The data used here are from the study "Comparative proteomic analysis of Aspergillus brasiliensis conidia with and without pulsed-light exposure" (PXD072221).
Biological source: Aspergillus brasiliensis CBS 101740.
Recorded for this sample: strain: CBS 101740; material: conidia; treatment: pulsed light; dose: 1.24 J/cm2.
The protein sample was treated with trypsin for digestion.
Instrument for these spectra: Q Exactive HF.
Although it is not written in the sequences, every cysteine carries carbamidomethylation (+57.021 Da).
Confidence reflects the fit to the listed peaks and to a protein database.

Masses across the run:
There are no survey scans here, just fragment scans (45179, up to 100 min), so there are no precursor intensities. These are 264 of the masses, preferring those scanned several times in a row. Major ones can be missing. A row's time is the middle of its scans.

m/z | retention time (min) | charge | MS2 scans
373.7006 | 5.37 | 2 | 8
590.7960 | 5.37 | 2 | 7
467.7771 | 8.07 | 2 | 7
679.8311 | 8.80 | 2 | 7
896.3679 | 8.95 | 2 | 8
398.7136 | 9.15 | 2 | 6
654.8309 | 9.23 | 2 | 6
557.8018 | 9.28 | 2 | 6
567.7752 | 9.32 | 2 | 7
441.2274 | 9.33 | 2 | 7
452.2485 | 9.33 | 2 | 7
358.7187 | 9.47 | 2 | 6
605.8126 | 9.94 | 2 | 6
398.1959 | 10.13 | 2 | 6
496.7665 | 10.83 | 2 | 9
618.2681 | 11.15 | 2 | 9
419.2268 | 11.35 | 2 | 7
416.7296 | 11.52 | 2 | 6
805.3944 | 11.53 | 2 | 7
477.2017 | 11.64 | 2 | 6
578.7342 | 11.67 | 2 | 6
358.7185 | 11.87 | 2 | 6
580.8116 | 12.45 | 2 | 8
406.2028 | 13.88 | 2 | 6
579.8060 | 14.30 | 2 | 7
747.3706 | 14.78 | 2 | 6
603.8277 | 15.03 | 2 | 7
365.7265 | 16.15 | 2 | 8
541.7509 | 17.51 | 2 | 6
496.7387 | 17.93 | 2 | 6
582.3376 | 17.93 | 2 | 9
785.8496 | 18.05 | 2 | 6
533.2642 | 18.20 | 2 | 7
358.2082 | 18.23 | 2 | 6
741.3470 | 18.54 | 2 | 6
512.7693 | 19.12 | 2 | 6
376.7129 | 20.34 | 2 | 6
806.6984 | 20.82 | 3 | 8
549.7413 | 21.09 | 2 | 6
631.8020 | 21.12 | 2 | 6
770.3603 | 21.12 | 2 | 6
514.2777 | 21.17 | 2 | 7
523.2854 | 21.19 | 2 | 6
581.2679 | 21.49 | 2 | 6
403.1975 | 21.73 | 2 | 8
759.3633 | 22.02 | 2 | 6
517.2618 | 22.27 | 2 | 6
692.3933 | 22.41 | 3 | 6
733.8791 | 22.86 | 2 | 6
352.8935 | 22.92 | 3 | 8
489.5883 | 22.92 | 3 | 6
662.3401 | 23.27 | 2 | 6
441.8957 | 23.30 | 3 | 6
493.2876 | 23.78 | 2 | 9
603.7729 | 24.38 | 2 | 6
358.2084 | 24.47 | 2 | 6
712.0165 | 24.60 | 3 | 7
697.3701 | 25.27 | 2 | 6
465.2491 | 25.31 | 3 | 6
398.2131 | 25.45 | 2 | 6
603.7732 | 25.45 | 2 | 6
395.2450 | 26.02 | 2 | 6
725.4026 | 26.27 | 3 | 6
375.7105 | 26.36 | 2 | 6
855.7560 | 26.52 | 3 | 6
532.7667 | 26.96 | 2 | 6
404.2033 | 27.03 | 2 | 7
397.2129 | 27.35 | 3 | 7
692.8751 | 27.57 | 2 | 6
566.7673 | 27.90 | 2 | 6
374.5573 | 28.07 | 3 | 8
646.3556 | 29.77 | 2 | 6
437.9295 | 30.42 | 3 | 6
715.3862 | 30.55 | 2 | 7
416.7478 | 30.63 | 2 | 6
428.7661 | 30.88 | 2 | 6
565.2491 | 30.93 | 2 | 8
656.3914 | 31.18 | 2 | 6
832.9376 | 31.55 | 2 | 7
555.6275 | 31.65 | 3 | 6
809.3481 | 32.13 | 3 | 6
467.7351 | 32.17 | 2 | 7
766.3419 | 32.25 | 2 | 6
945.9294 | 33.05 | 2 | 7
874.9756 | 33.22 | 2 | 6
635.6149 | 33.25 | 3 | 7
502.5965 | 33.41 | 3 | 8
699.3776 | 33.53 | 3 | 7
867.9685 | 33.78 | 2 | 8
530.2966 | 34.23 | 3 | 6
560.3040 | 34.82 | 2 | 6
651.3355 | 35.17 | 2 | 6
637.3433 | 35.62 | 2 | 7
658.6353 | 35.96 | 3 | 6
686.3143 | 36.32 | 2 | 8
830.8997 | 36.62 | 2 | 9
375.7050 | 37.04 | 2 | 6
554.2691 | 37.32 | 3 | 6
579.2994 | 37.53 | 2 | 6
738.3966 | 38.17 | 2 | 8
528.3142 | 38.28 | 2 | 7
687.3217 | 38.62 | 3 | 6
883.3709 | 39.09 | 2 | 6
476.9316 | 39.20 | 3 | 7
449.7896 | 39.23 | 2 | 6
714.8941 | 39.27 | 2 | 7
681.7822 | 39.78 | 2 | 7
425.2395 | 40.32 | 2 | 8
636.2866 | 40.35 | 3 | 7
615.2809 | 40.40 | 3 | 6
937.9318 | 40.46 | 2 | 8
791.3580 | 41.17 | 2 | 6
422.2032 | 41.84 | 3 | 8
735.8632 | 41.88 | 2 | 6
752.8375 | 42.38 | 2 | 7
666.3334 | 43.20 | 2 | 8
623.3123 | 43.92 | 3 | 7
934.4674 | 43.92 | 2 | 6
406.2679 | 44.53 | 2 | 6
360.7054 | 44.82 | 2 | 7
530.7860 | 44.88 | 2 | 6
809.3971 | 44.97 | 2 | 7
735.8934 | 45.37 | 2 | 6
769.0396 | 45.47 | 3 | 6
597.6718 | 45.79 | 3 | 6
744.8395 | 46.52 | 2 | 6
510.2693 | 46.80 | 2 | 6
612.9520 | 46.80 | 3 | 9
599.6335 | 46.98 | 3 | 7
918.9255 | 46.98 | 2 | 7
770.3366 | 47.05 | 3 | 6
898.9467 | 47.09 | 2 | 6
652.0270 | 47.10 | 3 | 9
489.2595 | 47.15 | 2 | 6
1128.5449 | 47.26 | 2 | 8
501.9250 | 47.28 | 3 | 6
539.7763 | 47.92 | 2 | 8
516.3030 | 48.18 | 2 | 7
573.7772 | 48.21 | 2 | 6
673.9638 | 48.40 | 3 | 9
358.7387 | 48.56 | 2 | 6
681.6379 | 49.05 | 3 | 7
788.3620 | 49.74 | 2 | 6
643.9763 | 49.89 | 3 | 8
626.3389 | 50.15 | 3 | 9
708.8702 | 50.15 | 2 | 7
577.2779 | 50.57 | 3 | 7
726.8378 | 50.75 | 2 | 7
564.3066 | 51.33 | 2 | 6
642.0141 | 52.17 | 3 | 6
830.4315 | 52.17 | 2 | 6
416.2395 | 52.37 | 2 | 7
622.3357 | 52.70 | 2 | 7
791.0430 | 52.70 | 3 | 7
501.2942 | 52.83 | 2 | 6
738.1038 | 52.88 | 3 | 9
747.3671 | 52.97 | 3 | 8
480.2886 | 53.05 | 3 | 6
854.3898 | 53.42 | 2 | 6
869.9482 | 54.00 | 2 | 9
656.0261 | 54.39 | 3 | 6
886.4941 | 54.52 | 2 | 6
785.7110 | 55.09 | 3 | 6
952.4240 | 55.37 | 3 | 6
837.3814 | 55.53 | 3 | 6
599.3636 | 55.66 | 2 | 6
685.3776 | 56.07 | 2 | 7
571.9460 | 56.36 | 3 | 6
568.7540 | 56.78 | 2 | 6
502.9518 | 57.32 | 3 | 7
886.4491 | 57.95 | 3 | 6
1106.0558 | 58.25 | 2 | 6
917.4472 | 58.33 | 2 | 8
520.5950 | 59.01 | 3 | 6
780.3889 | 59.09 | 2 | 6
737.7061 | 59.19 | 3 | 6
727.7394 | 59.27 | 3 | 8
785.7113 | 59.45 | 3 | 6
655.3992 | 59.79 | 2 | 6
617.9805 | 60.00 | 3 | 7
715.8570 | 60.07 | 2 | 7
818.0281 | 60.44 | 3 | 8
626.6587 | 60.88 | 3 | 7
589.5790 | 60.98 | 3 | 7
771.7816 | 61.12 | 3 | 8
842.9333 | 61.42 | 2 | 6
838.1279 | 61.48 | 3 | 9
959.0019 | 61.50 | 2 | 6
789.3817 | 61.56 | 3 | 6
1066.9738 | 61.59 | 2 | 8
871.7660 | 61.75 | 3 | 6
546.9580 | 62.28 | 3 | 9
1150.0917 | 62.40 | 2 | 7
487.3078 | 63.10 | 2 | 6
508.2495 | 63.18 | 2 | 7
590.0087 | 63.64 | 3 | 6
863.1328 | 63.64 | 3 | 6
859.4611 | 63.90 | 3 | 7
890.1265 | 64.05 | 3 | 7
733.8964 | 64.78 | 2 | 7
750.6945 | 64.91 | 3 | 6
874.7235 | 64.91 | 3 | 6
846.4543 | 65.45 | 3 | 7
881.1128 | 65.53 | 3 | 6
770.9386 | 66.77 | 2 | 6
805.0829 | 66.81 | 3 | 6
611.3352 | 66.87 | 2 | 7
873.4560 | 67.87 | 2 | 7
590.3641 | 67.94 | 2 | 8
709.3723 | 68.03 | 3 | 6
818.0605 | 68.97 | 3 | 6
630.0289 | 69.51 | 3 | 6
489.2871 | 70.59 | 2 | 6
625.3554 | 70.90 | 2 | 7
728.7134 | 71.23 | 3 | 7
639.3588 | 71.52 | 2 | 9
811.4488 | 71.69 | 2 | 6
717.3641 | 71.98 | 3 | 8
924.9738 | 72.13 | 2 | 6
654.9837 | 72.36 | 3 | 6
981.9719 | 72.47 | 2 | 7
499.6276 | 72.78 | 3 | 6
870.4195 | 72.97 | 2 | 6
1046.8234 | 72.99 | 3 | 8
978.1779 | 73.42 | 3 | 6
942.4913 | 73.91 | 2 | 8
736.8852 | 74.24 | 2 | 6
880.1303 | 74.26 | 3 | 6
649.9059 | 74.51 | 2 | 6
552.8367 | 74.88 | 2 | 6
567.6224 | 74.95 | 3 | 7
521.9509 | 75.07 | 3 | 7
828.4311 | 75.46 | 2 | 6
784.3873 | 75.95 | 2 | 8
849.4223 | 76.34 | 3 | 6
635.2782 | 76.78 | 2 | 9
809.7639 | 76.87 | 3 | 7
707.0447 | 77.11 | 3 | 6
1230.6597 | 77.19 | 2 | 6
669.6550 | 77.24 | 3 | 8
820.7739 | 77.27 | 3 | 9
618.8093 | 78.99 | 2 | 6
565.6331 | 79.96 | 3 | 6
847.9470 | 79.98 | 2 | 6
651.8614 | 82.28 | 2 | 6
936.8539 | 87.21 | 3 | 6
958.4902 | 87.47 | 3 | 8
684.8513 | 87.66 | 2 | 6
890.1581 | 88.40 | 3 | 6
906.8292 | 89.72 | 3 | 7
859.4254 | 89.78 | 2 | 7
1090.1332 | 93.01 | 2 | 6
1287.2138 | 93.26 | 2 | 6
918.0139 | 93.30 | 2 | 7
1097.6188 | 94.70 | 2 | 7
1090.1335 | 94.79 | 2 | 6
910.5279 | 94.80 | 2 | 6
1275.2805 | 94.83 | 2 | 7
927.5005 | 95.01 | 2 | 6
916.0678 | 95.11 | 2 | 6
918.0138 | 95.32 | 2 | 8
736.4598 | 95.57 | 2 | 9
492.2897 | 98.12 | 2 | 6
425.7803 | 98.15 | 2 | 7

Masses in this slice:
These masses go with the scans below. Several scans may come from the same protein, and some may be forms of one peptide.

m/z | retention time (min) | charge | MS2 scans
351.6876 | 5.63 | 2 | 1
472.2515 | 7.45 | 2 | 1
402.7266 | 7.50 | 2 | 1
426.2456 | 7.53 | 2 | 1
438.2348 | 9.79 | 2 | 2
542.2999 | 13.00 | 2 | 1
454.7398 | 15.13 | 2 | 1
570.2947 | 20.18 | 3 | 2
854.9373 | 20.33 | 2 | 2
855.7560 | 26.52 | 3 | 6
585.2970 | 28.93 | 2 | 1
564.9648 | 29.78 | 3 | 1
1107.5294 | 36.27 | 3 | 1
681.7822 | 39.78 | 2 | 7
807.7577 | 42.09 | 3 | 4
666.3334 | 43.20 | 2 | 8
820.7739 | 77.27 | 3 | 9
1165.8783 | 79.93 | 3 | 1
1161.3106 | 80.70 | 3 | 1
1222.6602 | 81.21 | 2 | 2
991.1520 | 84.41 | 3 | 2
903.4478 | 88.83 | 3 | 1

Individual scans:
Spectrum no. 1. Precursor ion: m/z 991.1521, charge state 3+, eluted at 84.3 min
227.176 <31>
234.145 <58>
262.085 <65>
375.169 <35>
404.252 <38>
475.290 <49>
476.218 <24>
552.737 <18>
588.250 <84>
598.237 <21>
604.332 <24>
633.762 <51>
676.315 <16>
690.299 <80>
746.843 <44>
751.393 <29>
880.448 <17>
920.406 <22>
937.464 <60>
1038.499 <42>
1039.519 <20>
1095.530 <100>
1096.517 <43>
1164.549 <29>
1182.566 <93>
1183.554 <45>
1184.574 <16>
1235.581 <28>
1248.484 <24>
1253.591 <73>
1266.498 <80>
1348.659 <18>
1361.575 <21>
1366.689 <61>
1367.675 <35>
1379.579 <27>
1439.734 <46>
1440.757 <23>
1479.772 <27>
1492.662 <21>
Peak identities:
m/z 234.145: y2
m/z 404.252: y4
m/z 475.290: y5
m/z 604.332: y6
m/z 751.393: y7
m/z 880.448: y8
m/z 937.464: y9
m/z 1038.499: y10
m/z 1095.530: y11
m/z 1182.566: y12
m/z 1253.591: y13
m/z 1366.689: y14
m/z 1479.772: y15
m/z 262.085: b2
m/z 375.169: b3
m/z 476.218: b4
m/z 920.406: b9
m/z 1266.498: b12
m/z 1379.579: b13
m/z 1492.662: b14
m/z 1164.549: y12-H2O
m/z 1235.581: y13-H2O
m/z 1348.659: y14-H2O
m/z 1248.484: b12-H2O
m/z 1361.575: b13-H2O
m/z 227.176: internal-IL
Sequences that fit:
  NM[Oxidation]ITGTSQADCAILIIASGTGEFEAGISK (confidence 99%)

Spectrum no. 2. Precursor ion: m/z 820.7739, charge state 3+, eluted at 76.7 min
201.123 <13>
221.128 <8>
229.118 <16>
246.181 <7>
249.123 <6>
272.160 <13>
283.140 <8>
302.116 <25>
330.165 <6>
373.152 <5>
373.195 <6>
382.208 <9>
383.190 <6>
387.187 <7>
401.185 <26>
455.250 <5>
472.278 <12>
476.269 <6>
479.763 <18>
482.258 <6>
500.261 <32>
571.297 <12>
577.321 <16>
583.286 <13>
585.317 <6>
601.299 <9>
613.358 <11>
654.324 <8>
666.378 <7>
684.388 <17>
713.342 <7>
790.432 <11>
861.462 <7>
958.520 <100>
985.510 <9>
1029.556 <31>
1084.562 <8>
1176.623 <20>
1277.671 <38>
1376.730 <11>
Peak identities:
m/z 246.181: y2
m/z 476.269: y4
m/z 577.321: y5
m/z 790.432: y7
m/z 861.462: y8
m/z 958.520: y9
m/z 479.763: y9 2+
m/z 1029.556: y10
m/z 1176.623: y11
m/z 1277.671: y12
m/z 1376.730: y13
m/z 229.118: b2
m/z 330.165: b3
m/z 387.187: b4
m/z 613.358: b6
m/z 684.388: b7
m/z 985.510: b10
m/z 1084.562: b11
m/z 482.258: b5-H2O
m/z 666.378: b7-H2O
m/z 201.123: a2
m/z 221.128: internal-TF-CO
m/z 249.123: internal-TF
m/z 272.160: internal-TGI
m/z 283.140: internal-PAN
m/z 302.116: internal-PGM[Oxidation]
m/z 373.152: internal-APGM[Oxidation]
m/z 382.208: internal-PANV
m/z 401.185: internal-PGM[Oxidation]V
m/z 601.299: internal-PGM[Oxidation]VVT
Sequences that fit:
  VETGIIAPGM[Oxidation]VVTFAPANVTTEVK (confidence 98%)

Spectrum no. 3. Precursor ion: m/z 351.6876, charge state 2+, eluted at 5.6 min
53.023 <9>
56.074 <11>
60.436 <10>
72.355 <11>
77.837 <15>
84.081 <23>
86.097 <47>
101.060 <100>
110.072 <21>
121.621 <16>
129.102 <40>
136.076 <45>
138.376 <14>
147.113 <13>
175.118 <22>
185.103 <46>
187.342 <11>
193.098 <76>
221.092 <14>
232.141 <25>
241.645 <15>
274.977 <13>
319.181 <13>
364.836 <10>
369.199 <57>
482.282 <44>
Peak identities: none made
Sequences that fit: unidentified

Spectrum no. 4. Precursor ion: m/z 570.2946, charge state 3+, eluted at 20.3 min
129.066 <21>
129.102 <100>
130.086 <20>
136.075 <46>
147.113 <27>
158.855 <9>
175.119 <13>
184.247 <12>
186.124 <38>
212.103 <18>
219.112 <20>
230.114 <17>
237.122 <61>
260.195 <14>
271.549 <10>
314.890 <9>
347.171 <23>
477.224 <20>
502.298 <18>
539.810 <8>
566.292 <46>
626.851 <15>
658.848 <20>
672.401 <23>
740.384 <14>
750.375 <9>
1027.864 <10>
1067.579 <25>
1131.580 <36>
Peak identities:
m/z 147.113: y1
m/z 260.195: y2
m/z 502.298: y4
m/z 672.401: y6
m/z 1131.580: y10
m/z 566.292: y10 2+
m/z 658.848: y12 2+
m/z 740.384: y13 2+
m/z 129.066: b2
m/z 230.114: b3
m/z 129.102: y1-H2O
m/z 130.086: y1-NH3
m/z 1067.579: y10-CH4SO
m/z 626.851: y12-CH4SO 2+
m/z 212.103: b3-H2O
m/z 186.124: internal-GK
m/z 136.075: imm(Y)
Sequences that fit:
  GATYGKPTNM[Oxidation]GINQLK (confidence 99%)

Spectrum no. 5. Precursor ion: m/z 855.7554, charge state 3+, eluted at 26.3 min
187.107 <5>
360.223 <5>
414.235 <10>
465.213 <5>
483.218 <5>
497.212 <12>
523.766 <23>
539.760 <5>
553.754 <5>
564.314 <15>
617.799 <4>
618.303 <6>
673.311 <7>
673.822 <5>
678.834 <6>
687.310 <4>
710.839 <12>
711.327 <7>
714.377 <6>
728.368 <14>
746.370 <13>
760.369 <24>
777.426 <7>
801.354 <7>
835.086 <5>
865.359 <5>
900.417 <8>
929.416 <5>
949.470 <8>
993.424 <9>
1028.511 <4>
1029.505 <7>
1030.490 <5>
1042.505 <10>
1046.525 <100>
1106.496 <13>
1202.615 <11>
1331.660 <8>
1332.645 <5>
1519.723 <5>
Peak identities:
m/z 360.223: y3
m/z 564.314: y5
m/z 777.426: y7
m/z 949.470: y9
m/z 1046.525: y10
m/z 523.766: y10 2+
m/z 1202.615: y12
m/z 1331.660: y13
m/z 187.107: b2
m/z 865.359: b7
m/z 993.424: b8
m/z 497.212: b8 2+
m/z 1106.496: b9
m/z 553.754: b9 2+
m/z 617.799: b10 2+
m/z 710.839: b12 2+
m/z 1519.723: b13
m/z 760.369: b13 2+
m/z 1028.511: y10-H2O
m/z 1029.505: y10-NH3
m/z 929.416: b8-CH4SO
m/z 1042.505: b9-CH4SO
m/z 673.311: b11-H2O 2+
m/z 414.235: internal-KEGV
m/z 483.218: internal-PGDNV
m/z 618.303: b10 2+ 13C
Sequences that fit:
  SVEM[Oxidation]HHQQLKEGVPGDNVGFNVK (confidence 99%)

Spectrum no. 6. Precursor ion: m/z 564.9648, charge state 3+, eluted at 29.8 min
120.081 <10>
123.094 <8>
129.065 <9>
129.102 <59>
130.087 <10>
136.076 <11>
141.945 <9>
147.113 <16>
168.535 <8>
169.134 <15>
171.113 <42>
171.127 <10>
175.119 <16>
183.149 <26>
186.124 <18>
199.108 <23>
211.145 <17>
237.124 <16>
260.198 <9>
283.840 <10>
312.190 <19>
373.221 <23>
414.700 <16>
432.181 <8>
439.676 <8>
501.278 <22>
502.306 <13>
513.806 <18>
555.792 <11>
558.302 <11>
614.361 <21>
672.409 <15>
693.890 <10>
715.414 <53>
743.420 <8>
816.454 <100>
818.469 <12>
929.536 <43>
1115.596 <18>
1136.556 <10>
Against scan 4, this peptide measures about 15.99 Da lighter. The peaks in common include scan 4's b2, y1, y2, y4 and y6. Shifted by that mass, divided by the ion's charge: scan 4's y10 to 1115.596, y10 2+ to 558.302.
Peak identities:
m/z 147.113: y1
m/z 260.198: y2
m/z 502.306: y4
m/z 672.409: y6
m/z 1115.596: y10
m/z 558.302: y10 2+
m/z 129.065: b2
m/z 129.102: y1-H2O
m/z 130.087: y1-NH3
m/z 432.181: b5-H2O
m/z 136.076: imm(Y)
Sequences that fit:
  GATYGKPTNMGINQLK (confidence 90%)

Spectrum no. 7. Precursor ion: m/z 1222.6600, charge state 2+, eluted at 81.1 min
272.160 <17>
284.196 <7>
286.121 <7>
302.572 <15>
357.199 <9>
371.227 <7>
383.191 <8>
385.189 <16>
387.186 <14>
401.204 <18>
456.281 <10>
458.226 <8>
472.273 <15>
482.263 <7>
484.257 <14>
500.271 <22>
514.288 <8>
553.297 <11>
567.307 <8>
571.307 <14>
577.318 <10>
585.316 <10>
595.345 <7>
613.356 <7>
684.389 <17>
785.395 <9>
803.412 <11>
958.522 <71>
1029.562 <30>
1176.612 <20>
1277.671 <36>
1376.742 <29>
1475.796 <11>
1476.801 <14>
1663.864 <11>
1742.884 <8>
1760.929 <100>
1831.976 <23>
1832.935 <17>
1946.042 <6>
Against scan 2, the neutral mass is about 15.99 Da lighter. The peaks in common include that scan's b6, b7, y5, y9, y10, y11, y12 and y13.
Peak identities:
m/z 577.318: y5
m/z 958.522: y9
m/z 1029.562: y10
m/z 1176.612: y11
m/z 1277.671: y12
m/z 1376.742: y13
m/z 1475.796: y14
m/z 1663.864: y16
m/z 1760.929: y17
m/z 1831.976: y18
m/z 387.186: b4
m/z 500.271: b5
m/z 613.356: b6
m/z 684.389: b7
m/z 1742.884: y17-H2O
m/z 482.263: b5-H2O
m/z 595.345: b6-H2O
m/z 472.273: a5
m/z 272.160: internal-TGI
m/z 284.196: internal-GII
m/z 286.121: internal-PGM
m/z 385.189: internal-PGMV
m/z 401.204: internal-ETGI
m/z 484.257: internal-PGMVV
m/z 1476.801: y14 13C
Sequences that fit:
  VETGIIAPGMVVTFAPANVTTEVK (confidence 99%)

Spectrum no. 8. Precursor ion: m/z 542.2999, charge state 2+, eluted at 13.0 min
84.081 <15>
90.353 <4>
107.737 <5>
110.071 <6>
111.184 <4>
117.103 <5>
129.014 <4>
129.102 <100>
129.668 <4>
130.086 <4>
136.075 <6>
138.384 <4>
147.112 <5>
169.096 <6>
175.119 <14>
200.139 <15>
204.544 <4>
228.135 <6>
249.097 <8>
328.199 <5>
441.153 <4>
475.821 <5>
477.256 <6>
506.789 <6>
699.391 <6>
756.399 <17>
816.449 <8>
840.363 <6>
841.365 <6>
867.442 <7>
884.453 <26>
Peak identities:
m/z 175.119: y1
m/z 699.391: y5
m/z 756.399: y6
m/z 884.453: y7
m/z 506.789: y8 2+
m/z 200.139: b2
m/z 328.199: b3
m/z 867.442: y7-NH3
m/z 84.081: imm(K-NH3)
m/z 136.075: imm(Y)
Sequences that fit:
  AKQGYVVYR (confidence 90%)

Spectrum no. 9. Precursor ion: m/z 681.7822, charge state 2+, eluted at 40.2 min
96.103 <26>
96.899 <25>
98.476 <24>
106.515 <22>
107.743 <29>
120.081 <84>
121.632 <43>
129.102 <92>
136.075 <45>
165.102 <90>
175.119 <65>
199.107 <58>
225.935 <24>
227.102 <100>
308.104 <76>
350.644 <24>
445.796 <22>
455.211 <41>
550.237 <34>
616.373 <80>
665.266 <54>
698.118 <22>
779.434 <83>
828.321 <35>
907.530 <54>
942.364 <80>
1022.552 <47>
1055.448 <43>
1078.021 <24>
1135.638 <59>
Peak identities:
m/z 175.119: y1
m/z 550.237: y4
m/z 665.266: y5
m/z 828.321: y6
m/z 942.364: y7
m/z 1055.448: y8
m/z 308.104: b2
m/z 120.081: imm(F)
m/z 136.075: imm(Y)
Sequences that fit:
  FCINYDTNCR (confidence 99%)

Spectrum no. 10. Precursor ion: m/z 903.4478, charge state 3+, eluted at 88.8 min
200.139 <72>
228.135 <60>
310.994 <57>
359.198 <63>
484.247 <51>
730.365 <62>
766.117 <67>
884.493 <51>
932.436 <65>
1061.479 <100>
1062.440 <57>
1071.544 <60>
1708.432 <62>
Peak identities:
m/z 932.436: y8
m/z 1061.479: y9
m/z 228.135: b2
m/z 884.493: b8
m/z 200.139: a2
Sequences that fit:
  NILQTSNLWFVESIESLEEDSPR with an M+2 precursor (confidence 60%)

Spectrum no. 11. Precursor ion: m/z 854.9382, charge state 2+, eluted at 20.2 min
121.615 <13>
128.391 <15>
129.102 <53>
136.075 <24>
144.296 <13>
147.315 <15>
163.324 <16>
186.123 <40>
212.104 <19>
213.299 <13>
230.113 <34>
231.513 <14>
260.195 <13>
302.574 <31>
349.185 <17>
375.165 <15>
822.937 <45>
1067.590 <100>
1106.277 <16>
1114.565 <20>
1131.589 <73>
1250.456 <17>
The same neutral mass as scan 4, in a different charge state and at about the same time. Recurring here: scan 4's b3, y2 and y10.
Peak identities:
m/z 260.195: y2
m/z 1131.589: y10
m/z 230.113: b3
m/z 129.102: y1-H2O
m/z 1067.590: y10-CH4SO
m/z 1114.565: y10-NH3
m/z 212.104: b3-H2O
m/z 375.165: b4-H2O
m/z 822.937: precursor-CH4SO 2+
m/z 349.185: internal-YGK
m/z 136.075: imm(Y)
Sequences that fit:
  GATYGKPTNM[Oxidation]GINQLK (confidence 60%)

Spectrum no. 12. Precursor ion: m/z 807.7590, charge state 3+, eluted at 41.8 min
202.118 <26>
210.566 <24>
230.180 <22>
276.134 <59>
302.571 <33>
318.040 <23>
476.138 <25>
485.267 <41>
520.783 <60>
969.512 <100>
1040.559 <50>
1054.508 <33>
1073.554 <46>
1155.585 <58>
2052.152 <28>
Peak identities:
m/z 969.512: y8
m/z 485.267: y8 2+
m/z 1040.559: y9
m/z 520.783: y9 2+
m/z 1155.585: y10
m/z 1073.554: y19 2+
m/z 276.134: b2
m/z 1054.508: b9
Sequences that fit:
  FQTGKYEVTVIDAPGHRDFIK (confidence 90%)

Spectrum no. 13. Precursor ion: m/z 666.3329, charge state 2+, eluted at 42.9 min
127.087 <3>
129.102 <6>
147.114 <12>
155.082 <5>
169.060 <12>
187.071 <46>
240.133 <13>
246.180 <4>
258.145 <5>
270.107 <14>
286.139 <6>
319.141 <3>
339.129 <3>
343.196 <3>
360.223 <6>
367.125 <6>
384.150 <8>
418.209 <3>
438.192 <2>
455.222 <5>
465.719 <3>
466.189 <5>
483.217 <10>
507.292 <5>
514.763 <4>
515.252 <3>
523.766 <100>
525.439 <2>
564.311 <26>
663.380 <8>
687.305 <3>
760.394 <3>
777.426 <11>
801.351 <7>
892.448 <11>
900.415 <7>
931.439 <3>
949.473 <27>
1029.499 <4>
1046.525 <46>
Relative to scan 5, this peptide measures about 1233.59 Da lighter. Shared peaks include that scan's y3, y5, y7, y9, y10 and y10 2+.
Peak identities:
m/z 147.114: y1
m/z 246.180: y2
m/z 360.223: y3
m/z 507.292: y4
m/z 564.311: y5
m/z 663.380: y6
m/z 777.426: y7
m/z 892.448: y8
m/z 949.473: y9
m/z 1046.525: y10
m/z 523.766: y10 2+
m/z 187.071: b2
m/z 286.139: b3
m/z 129.102: y1-H2O
m/z 343.196: y3-NH3
m/z 760.394: y7-NH3
m/z 1029.499: y10-NH3
m/z 514.763: y10-H2O 2+
m/z 515.252: y10-NH3 2+
m/z 169.060: b2-H2O
m/z 258.145: a3
m/z 127.087: internal-PG-CO
m/z 155.082: internal-PG
m/z 270.107: internal-PGD
m/z 319.141: internal-GFN
m/z 384.150: internal-PGDN
m/z 418.209: internal-NVGF
m/z 483.217: internal-PGDNV
Sequences that fit:
  EGVPGDNVGFNVK (confidence 99%)

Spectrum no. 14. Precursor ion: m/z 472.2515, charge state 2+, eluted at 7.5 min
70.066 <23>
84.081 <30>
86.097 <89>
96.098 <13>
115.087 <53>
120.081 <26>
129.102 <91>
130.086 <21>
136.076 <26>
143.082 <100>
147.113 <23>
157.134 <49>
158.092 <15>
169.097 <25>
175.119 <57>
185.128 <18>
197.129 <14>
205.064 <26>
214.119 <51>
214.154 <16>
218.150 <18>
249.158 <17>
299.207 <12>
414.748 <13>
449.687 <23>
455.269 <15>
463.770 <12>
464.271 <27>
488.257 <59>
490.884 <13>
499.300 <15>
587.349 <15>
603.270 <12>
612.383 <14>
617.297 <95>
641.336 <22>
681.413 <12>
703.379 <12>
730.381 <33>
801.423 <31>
Peak identities:
m/z 175.119: y1
m/z 488.257: y4
m/z 617.297: y5
m/z 730.381: y6
m/z 801.423: y7
m/z 143.082: b2
m/z 214.119: b3
m/z 158.092: y1-NH3
m/z 115.087: a2
m/z 157.134: internal-AL-CO
m/z 185.128: internal-AL
m/z 86.097: imm(L/I)
Sequences that fit:
  AAALENAQR (confidence 99%)

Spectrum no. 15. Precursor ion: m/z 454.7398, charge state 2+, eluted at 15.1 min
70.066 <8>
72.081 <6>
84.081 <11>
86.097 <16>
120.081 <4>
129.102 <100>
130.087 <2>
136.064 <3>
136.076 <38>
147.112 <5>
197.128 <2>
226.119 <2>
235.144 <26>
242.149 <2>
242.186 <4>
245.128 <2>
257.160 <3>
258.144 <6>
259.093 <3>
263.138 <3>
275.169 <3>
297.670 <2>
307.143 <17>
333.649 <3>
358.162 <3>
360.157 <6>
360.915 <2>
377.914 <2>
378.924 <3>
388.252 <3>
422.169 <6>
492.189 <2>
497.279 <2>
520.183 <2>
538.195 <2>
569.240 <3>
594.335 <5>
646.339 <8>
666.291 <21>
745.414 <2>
Peak identities:
m/z 147.112: y1
m/z 275.169: y2
m/z 388.252: y3
m/z 646.339: y5
m/z 745.414: y6
m/z 263.138: b2
m/z 129.102: y1-H2O
m/z 130.087: y1-NH3
m/z 257.160: y2-H2O
m/z 258.144: y2-NH3
m/z 245.128: b2-H2O
m/z 235.144: a2
m/z 358.162: internal-VEE
m/z 72.081: imm(V)
m/z 84.081: imm(K-NH3)
m/z 86.097: imm(L/I)
m/z 136.076: imm(Y)
Sequences that fit:
  YVEEIQK (confidence 99%)

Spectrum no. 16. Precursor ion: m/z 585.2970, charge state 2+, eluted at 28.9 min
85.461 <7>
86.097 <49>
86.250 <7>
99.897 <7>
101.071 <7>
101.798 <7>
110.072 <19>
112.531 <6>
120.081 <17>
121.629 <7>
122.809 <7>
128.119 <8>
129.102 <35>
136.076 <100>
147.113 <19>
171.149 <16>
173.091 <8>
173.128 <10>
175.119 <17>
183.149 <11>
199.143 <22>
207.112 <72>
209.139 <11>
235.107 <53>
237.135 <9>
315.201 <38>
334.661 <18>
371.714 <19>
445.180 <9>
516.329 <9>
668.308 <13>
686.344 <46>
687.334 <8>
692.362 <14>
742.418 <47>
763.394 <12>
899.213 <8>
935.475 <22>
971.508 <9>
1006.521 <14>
Peak identities:
m/z 147.113: y1
m/z 315.201: y3
m/z 692.362: y6
m/z 763.394: y7
m/z 935.475: y9
m/z 1006.521: y10
m/z 235.107: b2
m/z 129.102: y1-H2O
m/z 207.112: a2
m/z 173.091: internal-AT
m/z 120.081: imm(F)
m/z 136.076: imm(Y)
Sequences that fit:
  YAATATFEPAK (confidence 99%)

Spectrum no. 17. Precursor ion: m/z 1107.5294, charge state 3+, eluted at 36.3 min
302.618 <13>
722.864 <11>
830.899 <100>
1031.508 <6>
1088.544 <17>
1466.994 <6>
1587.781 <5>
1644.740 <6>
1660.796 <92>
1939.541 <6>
Peak identities:
m/z 1660.796: b16
m/z 830.899: b16 2+
Sequences that fit:
  [Acetyl]-MTVAAPPVAPVHENGM[Oxidation]NGGAPGHHVNTM[Oxidation]SLPR (confidence 25%)
  [Acetyl]-M[Oxidation]TVAAPPVAPVHENGMNGGAPGHHVNTM[Oxidation]SLPR (confidence 20%)
  [Acetyl]-M[Oxidation]TVAAPPVAPVHENGM[Oxidation]NGGAPGHHVNTMSLPR (confidence 10%)

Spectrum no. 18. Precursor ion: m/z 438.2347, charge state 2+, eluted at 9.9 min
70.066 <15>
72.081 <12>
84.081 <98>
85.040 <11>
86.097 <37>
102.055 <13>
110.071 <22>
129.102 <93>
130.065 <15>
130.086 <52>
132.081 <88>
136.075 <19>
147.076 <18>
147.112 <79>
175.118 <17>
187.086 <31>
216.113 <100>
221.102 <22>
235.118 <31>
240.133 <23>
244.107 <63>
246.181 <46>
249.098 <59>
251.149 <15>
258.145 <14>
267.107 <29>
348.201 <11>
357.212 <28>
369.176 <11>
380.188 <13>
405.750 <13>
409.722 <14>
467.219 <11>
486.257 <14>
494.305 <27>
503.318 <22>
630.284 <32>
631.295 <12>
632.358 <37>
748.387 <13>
Peak identities:
m/z 147.112: y1
m/z 246.181: y2
m/z 503.318: y4
m/z 632.358: y5
m/z 409.722: y6 2+
m/z 244.107: b2
m/z 630.284: b5
m/z 129.102: y1-H2O
m/z 130.086: y1-NH3
m/z 357.212: y3-H2O
m/z 216.113: a2
m/z 486.257: internal-EKEV
m/z 72.081: imm(V)
m/z 84.081: imm(K-NH3)
m/z 102.055: imm(E)
Sequences that fit:
  GWEKEVK (confidence 99%)

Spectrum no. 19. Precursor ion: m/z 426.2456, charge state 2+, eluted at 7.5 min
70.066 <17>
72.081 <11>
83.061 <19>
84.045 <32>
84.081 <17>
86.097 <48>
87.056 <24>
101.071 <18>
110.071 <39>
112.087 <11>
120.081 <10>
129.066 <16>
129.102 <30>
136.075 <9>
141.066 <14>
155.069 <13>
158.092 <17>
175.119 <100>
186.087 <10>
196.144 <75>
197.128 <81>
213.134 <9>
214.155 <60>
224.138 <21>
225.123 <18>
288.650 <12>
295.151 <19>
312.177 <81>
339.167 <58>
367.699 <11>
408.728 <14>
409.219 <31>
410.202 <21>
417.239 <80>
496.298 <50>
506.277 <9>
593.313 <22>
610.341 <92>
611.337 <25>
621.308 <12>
Peak identities:
m/z 175.119: y1
m/z 312.177: y2
m/z 496.298: y4
m/z 610.341: y5
m/z 158.092: y1-NH3
m/z 295.151: y2-NH3
m/z 593.313: y5-NH3
m/z 224.138: b2-H2O
m/z 225.123: b2-NH3
m/z 339.167: b3-NH3
m/z 409.219: b4-H2O
m/z 410.202: b4-NH3
m/z 101.071: a1
m/z 214.155: a2
m/z 417.239: precursor-H2O 2+
m/z 186.087: internal-NA
m/z 84.045: imm(Q-NH3)
m/z 86.097: imm(L/I)
m/z 87.056: imm(N)
m/z 110.071: imm(H)
m/z 112.087: imm(R-NH3)
Sequences that fit:
  QLNAIHR (confidence 99%)

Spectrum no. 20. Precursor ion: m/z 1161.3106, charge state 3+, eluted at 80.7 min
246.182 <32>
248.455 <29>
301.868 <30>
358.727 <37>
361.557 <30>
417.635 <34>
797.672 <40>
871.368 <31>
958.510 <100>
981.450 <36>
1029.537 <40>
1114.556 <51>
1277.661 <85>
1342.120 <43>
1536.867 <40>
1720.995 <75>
Peak identities:
m/z 246.182: y2
m/z 958.510: y9
m/z 1277.661: y12
m/z 1536.867: b16
m/z 1720.995: b18
Sequences that fit:
  ISGIGTVPVGRVETGIIAPGMVVTFAPANVTTEVK with an M+1 precursor (confidence 60%)

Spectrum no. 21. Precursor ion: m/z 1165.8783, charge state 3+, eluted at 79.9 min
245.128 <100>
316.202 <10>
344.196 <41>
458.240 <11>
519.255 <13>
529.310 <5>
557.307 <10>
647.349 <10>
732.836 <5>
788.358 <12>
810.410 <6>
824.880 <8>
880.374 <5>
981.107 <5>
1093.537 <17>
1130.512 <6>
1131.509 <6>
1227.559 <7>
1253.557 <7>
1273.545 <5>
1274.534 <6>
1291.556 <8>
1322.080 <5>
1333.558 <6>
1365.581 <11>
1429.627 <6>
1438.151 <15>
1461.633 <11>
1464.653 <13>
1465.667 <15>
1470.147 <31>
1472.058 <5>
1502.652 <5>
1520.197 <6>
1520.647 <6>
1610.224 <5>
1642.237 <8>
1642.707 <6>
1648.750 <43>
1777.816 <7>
Peak identities:
m/z 519.255: y4
m/z 647.349: y5
m/z 810.410: y6
m/z 1093.537: y8
m/z 1253.557: y9
m/z 1464.653: y11
m/z 732.836: y11 2+
m/z 1648.750: y13
m/z 824.880: y13 2+
m/z 1777.816: y14
m/z 1470.147: y25 2+
m/z 458.240: b4
m/z 557.307: b5
m/z 1438.151: y25-CH4SO 2+
m/z 1461.633: y25-NH3 2+
m/z 529.310: a5
m/z 344.196: internal-VPF
m/z 1465.667: y11 13C
Sequences that fit:
  NVPFVPISGFNGDNM[Oxidation]LEPSPNCPWYKGWEK (confidence 90%)

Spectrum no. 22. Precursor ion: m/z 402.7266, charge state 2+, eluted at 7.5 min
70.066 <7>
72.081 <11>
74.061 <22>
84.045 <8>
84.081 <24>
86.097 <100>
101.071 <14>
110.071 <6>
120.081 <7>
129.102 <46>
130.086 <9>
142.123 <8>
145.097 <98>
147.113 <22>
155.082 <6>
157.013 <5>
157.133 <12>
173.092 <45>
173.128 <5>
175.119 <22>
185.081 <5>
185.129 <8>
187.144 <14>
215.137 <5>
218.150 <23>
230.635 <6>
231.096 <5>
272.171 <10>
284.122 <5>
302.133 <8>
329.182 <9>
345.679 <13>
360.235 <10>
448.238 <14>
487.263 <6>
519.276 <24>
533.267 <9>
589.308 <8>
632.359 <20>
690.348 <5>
Peak identities:
m/z 147.113: y1
m/z 218.150: y2
m/z 448.238: y4
m/z 519.276: y5
m/z 632.359: y6
m/z 173.092: b2
m/z 129.102: y1-H2O
m/z 130.086: y1-NH3
m/z 329.182: y3-H2O
m/z 155.082: b2-H2O
m/z 74.061: a1
m/z 145.097: a2
m/z 157.133: internal-AL-CO
m/z 185.129: internal-AL
m/z 231.096: internal-TE
m/z 284.122: internal-ATE-H2O
m/z 302.133: internal-ATE
m/z 84.045: imm(E-H2O)
m/z 84.081: imm(K-NH3)
m/z 86.097: imm(L/I)
Sequences that fit:
  TALATEAK (confidence 99%)

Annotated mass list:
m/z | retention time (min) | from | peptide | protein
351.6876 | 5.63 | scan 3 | unknown | -
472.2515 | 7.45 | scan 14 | AAALENAQR | D-xylulose reductase (A0A1L9U4M9)
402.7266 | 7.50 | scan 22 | TALATEAK | ATP synthase subunit 4 (A0A1L9UJ08)
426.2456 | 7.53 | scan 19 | QLNAIHR | Ribosomal protein L15 (A0A1L9UTQ4)
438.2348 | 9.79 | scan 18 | GWEKEVK | Elongation factor 1-alpha (A0A1L9UG37)
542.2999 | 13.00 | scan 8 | AKQGYVVYR | Ribosomal protein L15 (A0A1L9UTQ4)
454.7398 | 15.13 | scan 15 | YVEEIQK | Ribosomal protein L15 (A0A1L9UTQ4)
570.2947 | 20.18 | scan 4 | GATYGKPTNM[Oxidation]GINQLK | Ribosomal protein L15 (A0A1L9UTQ4)
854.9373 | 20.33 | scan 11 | GATYGKPTNM[Oxidation]GINQLK (uncertain) | Ribosomal protein L15 (A0A1L9UTQ4), if the peptide is right
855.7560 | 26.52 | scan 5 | SVEM[Oxidation]HHQQLKEGVPGDNVGFNVK | Elongation factor 1-alpha (A0A1L9UG37)
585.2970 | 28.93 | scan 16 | YAATATFEPAK | D-xylulose reductase (A0A1L9U4M9)
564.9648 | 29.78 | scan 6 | GATYGKPTNMGINQLK | Ribosomal protein L15 (A0A1L9UTQ4)
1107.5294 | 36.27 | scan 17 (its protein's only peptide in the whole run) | [Acetyl]-MTVAAPPVAPVHENGM[Oxidation]NGGAPGHHVNTM[Oxidation]SLPR (only a guess) | Uncharacterized protein (A0A1L9UJL3), if the peptide is right (rests on one peptide)
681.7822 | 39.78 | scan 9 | FCINYDTNCR | Uncharacterized protein (A0A1L9U876)
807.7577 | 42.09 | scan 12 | FQTGKYEVTVIDAPGHRDFIK | Elongation factor 1-alpha (A0A1L9UG37)
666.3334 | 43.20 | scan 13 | EGVPGDNVGFNVK | Elongation factor 1-alpha (A0A1L9UG37)
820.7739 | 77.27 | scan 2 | VETGIIAPGM[Oxidation]VVTFAPANVTTEVK | Elongation factor 1-alpha (A0A1L9UG37)
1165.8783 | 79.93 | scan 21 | NVPFVPISGFNGDNM[Oxidation]LEPSPNCPWYKGWEK | Elongation factor 1-alpha (A0A1L9UG37)
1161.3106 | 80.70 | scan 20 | ISGIGTVPVGRVETGIIAPGMVVTFAPANVTTEVK with an M+1 precursor (uncertain) | Elongation factor 1-alpha (A0A1L9UG37), if the peptide is right
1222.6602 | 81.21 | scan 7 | VETGIIAPGMVVTFAPANVTTEVK | Elongation factor 1-alpha (A0A1L9UG37)
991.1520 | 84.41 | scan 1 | NM[Oxidation]ITGTSQADCAILIIASGTGEFEAGISK | Elongation factor 1-alpha (A0A1L9UG37)
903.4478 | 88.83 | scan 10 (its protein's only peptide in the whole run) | NILQTSNLWFVESIESLEEDSPR with an M+2 precursor (uncertain) | Dolichyl-phosphate-mannose--protein mannosyltransferase (A0A1L9UIR8), if the peptide is right (rests on one peptide)

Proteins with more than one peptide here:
- Scans 1, 2, 5, 7, 12, 13, 18 and 21: 7 peptides of Elongation factor 1-alpha (ASPBRDRAFT_180763, A0A1L9UG37). These scans cover residues 81-130, 186-218 and 266-312 of its 460 residues. Scan 20 may belong here too.
- Scans 4, 6, 8, 15 and 19: 4 peptides of Ribosomal protein L15 (ASPBRDRAFT_172742, A0A1L9UTQ4). These scans cover residues 6-12, 32-38, 55-63 and 78-93 of its 203 residues. Scan 11 may belong here too.
- Scans 14 and 16: 2 peptides of D-xylulose reductase (ASPBRDRAFT_137884, A0A1L9U4M9). These scans cover residues 218-237 of its 358 residues.